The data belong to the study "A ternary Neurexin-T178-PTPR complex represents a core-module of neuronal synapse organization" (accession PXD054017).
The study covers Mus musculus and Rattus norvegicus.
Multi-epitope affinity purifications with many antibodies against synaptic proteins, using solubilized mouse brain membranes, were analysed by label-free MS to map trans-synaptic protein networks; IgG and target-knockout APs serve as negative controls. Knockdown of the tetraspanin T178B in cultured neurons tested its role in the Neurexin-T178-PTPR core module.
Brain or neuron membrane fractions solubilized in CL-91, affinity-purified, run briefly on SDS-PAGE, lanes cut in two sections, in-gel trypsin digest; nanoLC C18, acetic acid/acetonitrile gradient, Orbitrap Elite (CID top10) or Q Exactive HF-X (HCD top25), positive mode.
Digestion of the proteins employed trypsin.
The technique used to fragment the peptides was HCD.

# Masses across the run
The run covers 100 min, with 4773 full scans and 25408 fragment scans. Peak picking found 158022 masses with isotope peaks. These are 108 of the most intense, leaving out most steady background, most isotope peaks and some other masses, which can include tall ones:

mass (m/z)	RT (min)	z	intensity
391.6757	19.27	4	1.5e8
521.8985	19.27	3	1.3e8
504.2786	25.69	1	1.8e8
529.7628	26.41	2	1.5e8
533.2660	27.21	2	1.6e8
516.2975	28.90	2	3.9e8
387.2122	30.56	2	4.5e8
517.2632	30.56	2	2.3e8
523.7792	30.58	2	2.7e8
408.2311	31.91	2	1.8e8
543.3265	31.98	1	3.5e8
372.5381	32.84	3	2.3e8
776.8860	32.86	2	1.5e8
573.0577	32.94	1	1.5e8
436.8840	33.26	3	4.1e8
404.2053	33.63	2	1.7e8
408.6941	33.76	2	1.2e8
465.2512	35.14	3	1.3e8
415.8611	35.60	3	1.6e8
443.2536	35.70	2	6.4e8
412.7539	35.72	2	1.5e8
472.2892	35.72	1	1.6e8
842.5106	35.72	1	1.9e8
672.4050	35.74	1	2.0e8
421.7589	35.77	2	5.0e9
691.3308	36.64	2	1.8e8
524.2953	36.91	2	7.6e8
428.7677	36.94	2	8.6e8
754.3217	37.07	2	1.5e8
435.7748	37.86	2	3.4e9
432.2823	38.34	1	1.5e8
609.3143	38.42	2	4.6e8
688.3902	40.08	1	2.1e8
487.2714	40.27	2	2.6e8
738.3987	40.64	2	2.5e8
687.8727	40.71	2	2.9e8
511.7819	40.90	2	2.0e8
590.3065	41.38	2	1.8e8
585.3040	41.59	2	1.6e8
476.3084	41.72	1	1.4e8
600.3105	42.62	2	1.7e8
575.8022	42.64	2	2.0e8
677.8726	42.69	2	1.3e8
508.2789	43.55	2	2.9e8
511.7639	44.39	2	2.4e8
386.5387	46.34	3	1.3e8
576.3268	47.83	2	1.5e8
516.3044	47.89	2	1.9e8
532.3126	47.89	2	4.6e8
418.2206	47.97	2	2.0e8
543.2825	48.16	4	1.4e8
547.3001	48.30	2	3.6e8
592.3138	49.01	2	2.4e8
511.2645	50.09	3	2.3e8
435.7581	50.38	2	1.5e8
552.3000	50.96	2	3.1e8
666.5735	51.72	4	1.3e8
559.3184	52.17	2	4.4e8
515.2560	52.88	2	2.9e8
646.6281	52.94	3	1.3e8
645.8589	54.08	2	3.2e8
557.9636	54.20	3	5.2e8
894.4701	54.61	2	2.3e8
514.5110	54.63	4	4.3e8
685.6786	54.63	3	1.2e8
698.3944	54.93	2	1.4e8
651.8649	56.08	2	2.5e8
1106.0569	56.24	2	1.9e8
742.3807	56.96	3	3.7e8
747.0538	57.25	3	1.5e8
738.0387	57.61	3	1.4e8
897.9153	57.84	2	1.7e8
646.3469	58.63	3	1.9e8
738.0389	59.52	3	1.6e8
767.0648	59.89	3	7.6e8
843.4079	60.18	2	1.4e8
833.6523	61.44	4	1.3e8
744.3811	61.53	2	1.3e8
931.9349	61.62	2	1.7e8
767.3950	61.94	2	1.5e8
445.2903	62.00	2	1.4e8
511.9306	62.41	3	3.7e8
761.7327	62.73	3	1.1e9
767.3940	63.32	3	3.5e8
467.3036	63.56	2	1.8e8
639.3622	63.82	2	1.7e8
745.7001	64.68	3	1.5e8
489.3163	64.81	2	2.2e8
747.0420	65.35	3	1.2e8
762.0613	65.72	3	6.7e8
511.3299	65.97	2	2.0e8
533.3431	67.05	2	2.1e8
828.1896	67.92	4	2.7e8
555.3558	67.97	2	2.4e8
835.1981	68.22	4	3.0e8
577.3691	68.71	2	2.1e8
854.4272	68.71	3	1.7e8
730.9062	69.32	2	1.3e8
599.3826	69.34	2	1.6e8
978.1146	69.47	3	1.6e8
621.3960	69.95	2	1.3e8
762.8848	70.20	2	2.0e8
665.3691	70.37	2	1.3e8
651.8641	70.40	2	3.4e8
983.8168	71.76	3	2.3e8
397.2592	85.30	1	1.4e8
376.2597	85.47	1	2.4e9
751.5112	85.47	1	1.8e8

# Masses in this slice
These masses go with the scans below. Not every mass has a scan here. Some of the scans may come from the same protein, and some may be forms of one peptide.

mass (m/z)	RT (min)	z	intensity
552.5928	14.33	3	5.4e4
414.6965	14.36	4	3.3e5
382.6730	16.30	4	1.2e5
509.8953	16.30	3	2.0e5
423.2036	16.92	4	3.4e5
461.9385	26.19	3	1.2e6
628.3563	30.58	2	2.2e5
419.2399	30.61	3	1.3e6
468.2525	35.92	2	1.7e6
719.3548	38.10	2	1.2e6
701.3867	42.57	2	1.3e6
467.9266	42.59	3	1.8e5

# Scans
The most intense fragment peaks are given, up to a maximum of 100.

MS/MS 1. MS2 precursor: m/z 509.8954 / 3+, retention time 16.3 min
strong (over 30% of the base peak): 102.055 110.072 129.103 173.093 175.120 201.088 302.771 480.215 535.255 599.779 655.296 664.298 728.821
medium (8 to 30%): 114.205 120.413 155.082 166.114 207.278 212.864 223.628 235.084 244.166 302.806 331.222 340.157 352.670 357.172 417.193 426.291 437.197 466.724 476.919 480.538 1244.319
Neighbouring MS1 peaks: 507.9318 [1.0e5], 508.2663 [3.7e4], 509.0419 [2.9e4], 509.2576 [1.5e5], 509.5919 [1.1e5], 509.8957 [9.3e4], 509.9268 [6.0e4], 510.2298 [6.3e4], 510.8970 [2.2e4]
Putative peptide: AEEEHVEEEDRR, probability 99%
Source protein: Erythrocyte membrane protein band 4.1-like 3 (Epb41l3, A6KF70, Rattus norvegicus)
Fragment annotation: 175.120 (y1) | 331.222 (y2) | 166.114 (y2²⁺) | 223.628 (y3²⁺) | 352.670 (y5²⁺) | 417.193 (y6²⁺) | 466.724 (y7²⁺) | 535.255 (y8²⁺) | 599.779 (y9²⁺) | 664.298 (y10²⁺) | 728.821 (y11²⁺) | 201.088 (b2) | 655.296 (y10-H2O²⁺) | 173.093 (a2) | 102.055 (E immonium) | 110.072 (H immonium)

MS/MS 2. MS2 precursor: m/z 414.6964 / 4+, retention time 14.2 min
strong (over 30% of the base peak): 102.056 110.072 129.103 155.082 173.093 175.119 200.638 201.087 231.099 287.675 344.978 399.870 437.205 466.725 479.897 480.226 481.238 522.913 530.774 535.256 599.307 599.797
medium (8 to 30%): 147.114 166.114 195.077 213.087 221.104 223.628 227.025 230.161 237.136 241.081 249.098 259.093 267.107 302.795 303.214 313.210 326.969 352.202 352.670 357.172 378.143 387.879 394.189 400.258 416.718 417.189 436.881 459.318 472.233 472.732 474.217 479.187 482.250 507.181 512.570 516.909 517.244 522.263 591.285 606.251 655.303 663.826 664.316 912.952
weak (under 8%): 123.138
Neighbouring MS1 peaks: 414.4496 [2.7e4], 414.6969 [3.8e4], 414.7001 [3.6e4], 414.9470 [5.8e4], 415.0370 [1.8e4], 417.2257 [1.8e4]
Relative to scan 1, this peptide measures about 128.09 Da heavier. Shared peaks include that scan's b2. Moved by the same mass, divided by the ion's charge: scan 1's y1 to 303.214 (y2 here), y2 to 459.318 (y3 here), y2²⁺ to 230.161 (y3²⁺ here), y3²⁺ to 287.675 (y4²⁺ here), y5²⁺ to 416.718 (y6²⁺ here).
Putative peptide: AEEEHVEEEDRRK, probability 99%
Source protein: Erythrocyte membrane protein band 4.1-like 3 (Epb41l3, A6KF70, Rattus norvegicus)
Fragment annotation: 147.114 (y1) | 303.214 (y2) | 459.318 (y3) | 230.161 (y3²⁺) | 287.675 (y4²⁺) | 352.202 (y5²⁺) | 416.718 (y6²⁺) | 481.238 (y7²⁺) | 530.774 (y8²⁺) | 599.307 (y9²⁺) | 399.870 (y9³⁺) | 663.826 (y10²⁺) | 201.087 (b2) | 129.103 (y1-H2O) | 472.233 (y7-H2O²⁺) | 472.732 (y7-NH3²⁺) | 522.263 (y8-NH3²⁺) | 655.303 (y10-NH3²⁺) | 173.093 (a2) | 102.056 (E immonium) | 110.072 (H immonium)

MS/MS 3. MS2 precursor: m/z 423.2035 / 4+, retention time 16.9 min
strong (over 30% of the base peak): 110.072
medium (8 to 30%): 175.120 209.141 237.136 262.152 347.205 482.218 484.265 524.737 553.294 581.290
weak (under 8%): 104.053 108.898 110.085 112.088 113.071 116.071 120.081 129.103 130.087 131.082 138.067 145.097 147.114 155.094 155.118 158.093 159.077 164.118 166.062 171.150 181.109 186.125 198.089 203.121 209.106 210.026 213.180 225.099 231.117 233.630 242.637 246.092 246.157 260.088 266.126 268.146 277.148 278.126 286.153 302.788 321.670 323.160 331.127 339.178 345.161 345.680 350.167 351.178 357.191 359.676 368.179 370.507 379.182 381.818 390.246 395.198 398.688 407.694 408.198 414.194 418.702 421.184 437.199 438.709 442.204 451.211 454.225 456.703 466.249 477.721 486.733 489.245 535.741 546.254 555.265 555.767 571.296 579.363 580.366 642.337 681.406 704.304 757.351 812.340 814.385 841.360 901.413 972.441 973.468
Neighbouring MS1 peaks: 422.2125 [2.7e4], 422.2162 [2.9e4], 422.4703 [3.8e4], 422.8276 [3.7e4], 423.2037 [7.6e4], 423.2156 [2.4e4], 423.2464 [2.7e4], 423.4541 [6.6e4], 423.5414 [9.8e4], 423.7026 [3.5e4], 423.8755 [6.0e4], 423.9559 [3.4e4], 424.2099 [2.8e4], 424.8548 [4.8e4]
Putative peptide: HVMNVHASGDASHTAR, probability 99%
Source protein: Erythrocyte membrane protein band 4.1-like 3 (Epb41l3, A6KF70, Rattus norvegicus)
Fragment annotation: 175.120 (y1) | 246.157 (y2) | 347.205 (y3) | 484.265 (y4) | 242.637 (y4²⁺) | 571.296 (y5) | 286.153 (y5²⁺) | 642.337 (y6) | 321.670 (y6²⁺) | 757.351 (y7) | 379.182 (y7²⁺) | 814.385 (y8) | 407.694 (y8²⁺) | 901.413 (y9) | 451.211 (y9²⁺) | 972.441 (y10) | 486.733 (y10²⁺) | 555.265 (y11²⁺) | 370.507 (y11³⁺) | 237.136 (b2) | 368.179 (b3) | 482.218 (b4) | 581.290 (b5) | 359.676 (b6²⁺) | 395.198 (b7²⁺) | 438.709 (b8²⁺) | 524.737 (b10²⁺) | 158.093 (y1-NH3) | 466.249 (y4-H2O) | 233.630 (y4-H2O²⁺) | 553.294 (y5-H2O) | 277.148 (y5-H2O²⁺) | 398.688 (y8-H2O²⁺) | 442.204 (y9-H2O²⁺) | 477.721 (y10-H2O²⁺) | 546.254 (y11-H2O²⁺) | 350.167 (b3-H2O) | 209.141 (a2) | 454.225 (a4) | 418.702 (parent-H2O⁴⁺) | 131.082 (internal AS-CO) | 159.077 (internal AS) | 181.109 (internal HA-CO) | 203.121 (internal VM-CO) | 209.106 (internal HA) | 225.099 (internal SH) | 231.117 (internal VM) | 246.092 (internal MN) | 260.088 (internal SGD) | 331.127 (internal ASGD) | 345.161 (internal VMN) | 351.178 (internal NVH) | 104.053 (M immonium) | 110.072 (H immonium) | 112.088 (R-NH3 immonium) | 555.767 (y11²⁺ iso1)

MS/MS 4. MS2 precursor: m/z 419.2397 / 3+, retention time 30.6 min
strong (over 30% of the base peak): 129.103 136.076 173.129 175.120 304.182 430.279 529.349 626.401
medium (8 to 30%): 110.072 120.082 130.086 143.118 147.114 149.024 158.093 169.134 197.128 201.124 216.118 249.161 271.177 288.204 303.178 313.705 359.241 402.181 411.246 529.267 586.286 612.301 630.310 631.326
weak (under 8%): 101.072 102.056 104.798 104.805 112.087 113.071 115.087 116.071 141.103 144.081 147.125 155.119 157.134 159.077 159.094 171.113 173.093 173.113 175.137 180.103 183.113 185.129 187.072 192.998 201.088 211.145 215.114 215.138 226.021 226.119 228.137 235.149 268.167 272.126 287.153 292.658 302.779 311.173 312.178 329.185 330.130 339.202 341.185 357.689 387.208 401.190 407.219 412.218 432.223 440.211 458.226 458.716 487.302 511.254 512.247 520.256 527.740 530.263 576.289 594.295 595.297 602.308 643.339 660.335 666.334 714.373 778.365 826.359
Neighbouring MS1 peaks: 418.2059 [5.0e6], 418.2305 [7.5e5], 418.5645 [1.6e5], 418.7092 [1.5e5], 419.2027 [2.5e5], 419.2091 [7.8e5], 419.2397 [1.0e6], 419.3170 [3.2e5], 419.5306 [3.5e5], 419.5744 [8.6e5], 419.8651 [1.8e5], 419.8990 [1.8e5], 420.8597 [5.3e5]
Putative peptide: KAEEATPVAALR, probability 99%
Source protein: Erythrocyte membrane protein band 4.1-like 3 (Epb41l3, A6KF70, Rattus norvegicus)
Fragment annotation: 175.120 (y1) | 288.204 (y2) | 359.241 (y3) | 430.279 (y4) | 529.349 (y5) | 626.401 (y6) | 313.705 (y6²⁺) | 329.185 (b3) | 458.226 (b4) | 529.267 (b5) | 630.310 (b6) | 158.093 (y1-NH3) | 271.177 (y2-NH3) | 183.113 (b2-NH3) | 311.173 (b3-H2O) | 440.211 (b4-H2O) | 511.254 (b5-H2O) | 612.301 (b6-H2O) | 268.167 (internal PVA) | 330.130 (internal AEE) | 339.202 (internal PVAA) | 102.056 (E immonium) | 112.087 (R-NH3 immonium)

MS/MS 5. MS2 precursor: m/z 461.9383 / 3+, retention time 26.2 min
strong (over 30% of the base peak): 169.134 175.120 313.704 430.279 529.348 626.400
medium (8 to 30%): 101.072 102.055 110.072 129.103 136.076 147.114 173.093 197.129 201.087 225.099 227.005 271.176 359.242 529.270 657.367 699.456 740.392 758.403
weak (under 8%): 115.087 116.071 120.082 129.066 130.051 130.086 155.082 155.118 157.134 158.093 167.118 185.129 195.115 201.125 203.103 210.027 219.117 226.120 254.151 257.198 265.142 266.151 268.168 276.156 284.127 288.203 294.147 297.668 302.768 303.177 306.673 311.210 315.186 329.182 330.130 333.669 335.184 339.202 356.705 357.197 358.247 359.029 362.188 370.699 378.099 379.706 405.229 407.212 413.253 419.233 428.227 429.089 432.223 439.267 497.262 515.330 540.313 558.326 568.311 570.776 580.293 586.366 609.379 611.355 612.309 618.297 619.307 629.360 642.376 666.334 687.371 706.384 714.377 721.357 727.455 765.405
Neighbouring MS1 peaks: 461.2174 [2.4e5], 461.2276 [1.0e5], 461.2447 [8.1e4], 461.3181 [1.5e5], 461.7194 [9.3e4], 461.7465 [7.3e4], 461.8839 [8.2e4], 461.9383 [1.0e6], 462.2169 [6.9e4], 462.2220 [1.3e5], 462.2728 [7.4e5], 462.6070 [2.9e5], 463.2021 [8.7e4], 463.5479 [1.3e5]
Compared with scan 4, the neutral mass is about 128.10 Da heavier. Shared peaks include scan 4's y1, y2, y3, y4, y5, y6 and y6²⁺. Shifted by that mass: that scan's b5 to 657.367 (b6 here), b6 to 758.403 (b7 here).
Putative peptide: KKAEEATPVAALR, probability 99%
Source protein: Erythrocyte membrane protein band 4.1-like 3 (Epb41l3, A6KF70, Rattus norvegicus)
Fragment annotation: 175.120 (y1) | 288.203 (y2) | 359.242 (y3) | 430.279 (y4) | 529.348 (y5) | 626.400 (y6) | 313.704 (y6²⁺) | 727.455 (y7) | 257.198 (b2) | 129.103 (b2²⁺) | 657.367 (b6) | 329.182 (b6²⁺) | 758.403 (b7) | 379.706 (b7²⁺) | 158.093 (y1-NH3) | 271.176 (y2-NH3) | 413.253 (y4-NH3) | 609.379 (y6-NH3) | 311.210 (b3-NH3) | 439.267 (b4-H2O) | 568.311 (b5-H2O) | 740.392 (b7-H2O) | 370.699 (b7-H2O²⁺) | 419.233 (b8-H2O²⁺) | 629.360 (a6) | 155.082 (internal AT-H2O) | 157.134 (internal AL-CO) | 169.134 (internal PV-CO) | 173.093 (internal AT) | 185.129 (internal AL) | 197.129 (internal PV) | 201.087 (internal AE) | 268.168 (internal PVA) | 330.130 (internal AEE) | 339.202 (internal PVAA) | 102.055 (E immonium)

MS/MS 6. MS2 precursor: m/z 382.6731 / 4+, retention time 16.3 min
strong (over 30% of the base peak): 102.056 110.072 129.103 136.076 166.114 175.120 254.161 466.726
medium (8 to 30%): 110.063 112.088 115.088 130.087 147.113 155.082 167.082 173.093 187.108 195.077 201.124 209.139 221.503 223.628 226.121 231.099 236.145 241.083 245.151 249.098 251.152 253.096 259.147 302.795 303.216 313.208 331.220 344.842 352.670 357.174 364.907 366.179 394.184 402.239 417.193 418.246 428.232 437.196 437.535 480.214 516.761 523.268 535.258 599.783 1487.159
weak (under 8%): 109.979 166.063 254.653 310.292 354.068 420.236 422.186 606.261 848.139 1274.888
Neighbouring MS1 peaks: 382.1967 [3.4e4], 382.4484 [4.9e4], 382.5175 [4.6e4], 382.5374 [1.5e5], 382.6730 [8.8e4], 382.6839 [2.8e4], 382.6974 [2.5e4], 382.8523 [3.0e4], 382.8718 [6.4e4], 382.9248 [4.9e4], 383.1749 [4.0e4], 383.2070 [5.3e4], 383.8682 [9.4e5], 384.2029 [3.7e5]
Same neutral mass as scan 1, in a different charge state and at about the same time. The peaks in common include scan 1's y2, y2²⁺, y3²⁺, y5²⁺, y6²⁺, y7²⁺, y8²⁺ and y9²⁺.
Putative peptide: AEEEHVEEEDRR, probability 99%
Source protein: Erythrocyte membrane protein band 4.1-like 3 (Epb41l3, A6KF70, Rattus norvegicus)
Fragment annotation: 175.120 (y1) | 331.220 (y2) | 166.114 (y2²⁺) | 223.628 (y3²⁺) | 352.670 (y5²⁺) | 417.193 (y6²⁺) | 466.726 (y7²⁺) | 535.258 (y8²⁺) | 357.174 (y8³⁺) | 599.783 (y9²⁺) | 173.093 (a2) | 366.179 (internal EHV) | 102.056 (E immonium) | 110.072 (H immonium) | 112.088 (R-NH3 immonium)

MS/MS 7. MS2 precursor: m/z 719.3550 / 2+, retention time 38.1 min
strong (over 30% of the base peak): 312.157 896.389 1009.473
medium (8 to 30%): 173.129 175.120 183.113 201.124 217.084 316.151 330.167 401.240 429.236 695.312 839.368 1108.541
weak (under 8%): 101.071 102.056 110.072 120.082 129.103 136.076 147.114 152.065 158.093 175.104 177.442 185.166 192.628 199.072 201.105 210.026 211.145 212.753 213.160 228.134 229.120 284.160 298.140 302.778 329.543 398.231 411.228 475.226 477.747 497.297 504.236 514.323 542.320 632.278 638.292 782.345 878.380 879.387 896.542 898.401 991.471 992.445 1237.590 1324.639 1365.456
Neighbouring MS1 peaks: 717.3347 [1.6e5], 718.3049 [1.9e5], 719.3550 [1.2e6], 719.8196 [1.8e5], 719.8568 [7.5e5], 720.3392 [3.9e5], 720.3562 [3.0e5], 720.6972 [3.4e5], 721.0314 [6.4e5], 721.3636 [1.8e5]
Putative peptide: ISEVLGGSGYNADR, probability 99%
Source protein: EFR3 homolog B (Efr3b, A0A8I5ZM57, Rattus norvegicus)
Fragment annotation: 175.120 (y1) | 475.226 (y4) | 638.292 (y5) | 695.312 (y6) | 782.345 (y7) | 839.368 (y8) | 896.389 (y9) | 1009.473 (y10) | 1108.541 (y11) | 1237.590 (y12) | 201.124 (b2) | 330.167 (b3) | 429.236 (b4) | 542.320 (b5) | 158.093 (y1-NH3) | 878.380 (y9-H2O) | 991.471 (y10-H2O) | 992.445 (y10-NH3) | 183.113 (b2-H2O) | 312.157 (b3-H2O) | 411.228 (b4-H2O) | 173.129 (a2) | 401.240 (a4) | 514.323 (a5) | 185.166 (internal VL-CO) | 199.072 (internal SE-H2O) | 213.160 (internal VL) | 217.084 (internal SE) | 228.134 (internal LGG) | 229.120 (internal EV) | 298.140 (internal SEV-H2O) | 316.151 (internal SEV) | 102.056 (E immonium) | 136.076 (Y immonium)

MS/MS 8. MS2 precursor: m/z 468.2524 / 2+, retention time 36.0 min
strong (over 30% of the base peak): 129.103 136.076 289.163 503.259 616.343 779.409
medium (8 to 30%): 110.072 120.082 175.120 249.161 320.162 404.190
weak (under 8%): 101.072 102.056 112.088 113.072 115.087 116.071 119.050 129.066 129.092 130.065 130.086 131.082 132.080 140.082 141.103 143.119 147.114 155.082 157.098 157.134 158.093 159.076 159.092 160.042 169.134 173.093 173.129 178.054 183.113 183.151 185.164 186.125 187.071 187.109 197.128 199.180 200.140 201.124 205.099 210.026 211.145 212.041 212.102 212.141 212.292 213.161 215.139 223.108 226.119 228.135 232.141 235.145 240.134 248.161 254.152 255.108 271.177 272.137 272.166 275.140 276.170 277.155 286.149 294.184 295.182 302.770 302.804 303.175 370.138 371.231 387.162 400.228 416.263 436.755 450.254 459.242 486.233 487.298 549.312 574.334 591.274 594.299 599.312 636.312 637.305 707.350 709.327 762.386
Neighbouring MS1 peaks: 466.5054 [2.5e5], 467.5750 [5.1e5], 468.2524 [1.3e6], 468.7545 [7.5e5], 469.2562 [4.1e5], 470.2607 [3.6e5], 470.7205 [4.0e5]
Putative peptide: K[+27.9949]YAEAVAR, probability 50% or [+27.9949]-KYAEAVAR, probability 35%
Positional isomers that this scan does not fully resolve.
Source protein: Phosphoglycerate kinase 1 (Pgk1, P16617, Rattus norvegicus)
Fragment annotation (first sequence): 175.120 (y1) | 416.263 (y4) | 616.343 (y6) | 779.409 (y7) | 320.162 (b2) | 591.274 (b5) | 158.093 (y1-NH3) | 599.312 (y6-NH3) | 762.386 (y7-NH3) | 129.103 (a1) | 459.242 (parent-H2O²⁺) | 102.056 (E immonium) | 112.088 (R-NH3 immonium) | 136.076 (Y immonium)

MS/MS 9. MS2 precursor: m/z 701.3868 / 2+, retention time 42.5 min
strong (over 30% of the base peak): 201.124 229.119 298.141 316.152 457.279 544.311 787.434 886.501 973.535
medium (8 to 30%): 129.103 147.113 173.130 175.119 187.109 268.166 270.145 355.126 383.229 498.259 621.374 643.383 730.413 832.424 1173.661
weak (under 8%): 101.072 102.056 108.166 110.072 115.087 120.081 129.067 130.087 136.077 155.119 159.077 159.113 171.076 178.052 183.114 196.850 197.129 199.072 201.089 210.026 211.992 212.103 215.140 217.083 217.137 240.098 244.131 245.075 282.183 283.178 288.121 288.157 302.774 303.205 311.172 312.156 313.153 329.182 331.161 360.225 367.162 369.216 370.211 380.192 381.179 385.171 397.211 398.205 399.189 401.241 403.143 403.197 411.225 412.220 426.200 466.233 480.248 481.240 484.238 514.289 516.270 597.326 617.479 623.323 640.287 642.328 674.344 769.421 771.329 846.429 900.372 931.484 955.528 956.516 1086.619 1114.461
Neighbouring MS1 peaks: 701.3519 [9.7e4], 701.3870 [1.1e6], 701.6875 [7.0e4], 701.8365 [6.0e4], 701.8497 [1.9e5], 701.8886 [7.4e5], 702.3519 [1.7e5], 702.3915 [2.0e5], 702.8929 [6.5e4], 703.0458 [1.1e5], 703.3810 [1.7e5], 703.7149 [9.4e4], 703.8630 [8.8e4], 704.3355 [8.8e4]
Putative peptide: VESISVGSVSPGGVK, probability 99%
Source protein: Erythrocyte membrane protein band 4.1-like 3 (Epb41l3, A6KF70, Rattus norvegicus)
Fragment annotation: 147.113 (y1) | 303.205 (y3) | 360.225 (y4) | 457.279 (y5) | 544.311 (y6) | 643.383 (y7) | 730.413 (y8) | 787.434 (y9) | 886.501 (y10) | 973.535 (y11) | 1086.619 (y12) | 1173.661 (y13) | 229.119 (b2) | 316.152 (b3) | 516.270 (b5) | 129.103 (y1-H2O) | 130.087 (y1-NH3) | 769.421 (y9-H2O) | 955.528 (y11-H2O) | 956.516 (y11-NH3) | 298.141 (b3-H2O) | 411.225 (b4-H2O) | 498.259 (b5-H2O) | 597.326 (b6-H2O) | 201.124 (a2) | 288.157 (a3) | 159.113 (internal SV-CO) | 187.109 (internal SV) | 199.072 (internal ES-H2O) | 212.103 (internal PGG) | 217.083 (internal ES) | 244.131 (internal SVG) | 311.172 (internal PGGV) | 331.161 (internal SVGS) | 102.056 (E immonium)

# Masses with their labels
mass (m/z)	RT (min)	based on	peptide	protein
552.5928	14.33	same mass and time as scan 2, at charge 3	AEEEHVEEEDRRK	Epb41l3
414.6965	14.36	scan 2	AEEEHVEEEDRRK	Epb41l3
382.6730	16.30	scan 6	AEEEHVEEEDRR	Epb41l3
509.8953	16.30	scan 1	AEEEHVEEEDRR	Epb41l3
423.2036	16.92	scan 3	HVMNVHASGDASHTAR	Epb41l3
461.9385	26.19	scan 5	KKAEEATPVAALR	Epb41l3
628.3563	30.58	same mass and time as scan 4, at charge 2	KAEEATPVAALR	Epb41l3
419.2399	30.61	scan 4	KAEEATPVAALR	Epb41l3
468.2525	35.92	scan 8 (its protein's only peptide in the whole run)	K[+27.9949]YAEAVAR (site uncertain)	Pgk1 (rests on one peptide)
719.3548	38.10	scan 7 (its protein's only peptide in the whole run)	ISEVLGGSGYNADR	Efr3b (rests on one peptide)
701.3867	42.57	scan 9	VESISVGSVSPGGVK	Epb41l3
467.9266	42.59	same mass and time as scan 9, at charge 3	VESISVGSVSPGGVK	Epb41l3

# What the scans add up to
- Scans 1, 2, 3, 4, 5, 6 and 9: 6 peptides of Erythrocyte membrane protein band 4.1-like 3 (Epb41l3, A6KF70, Rattus norvegicus). These scans cover residues 495-519, 878-893 and 971-985 of its 1105 residues.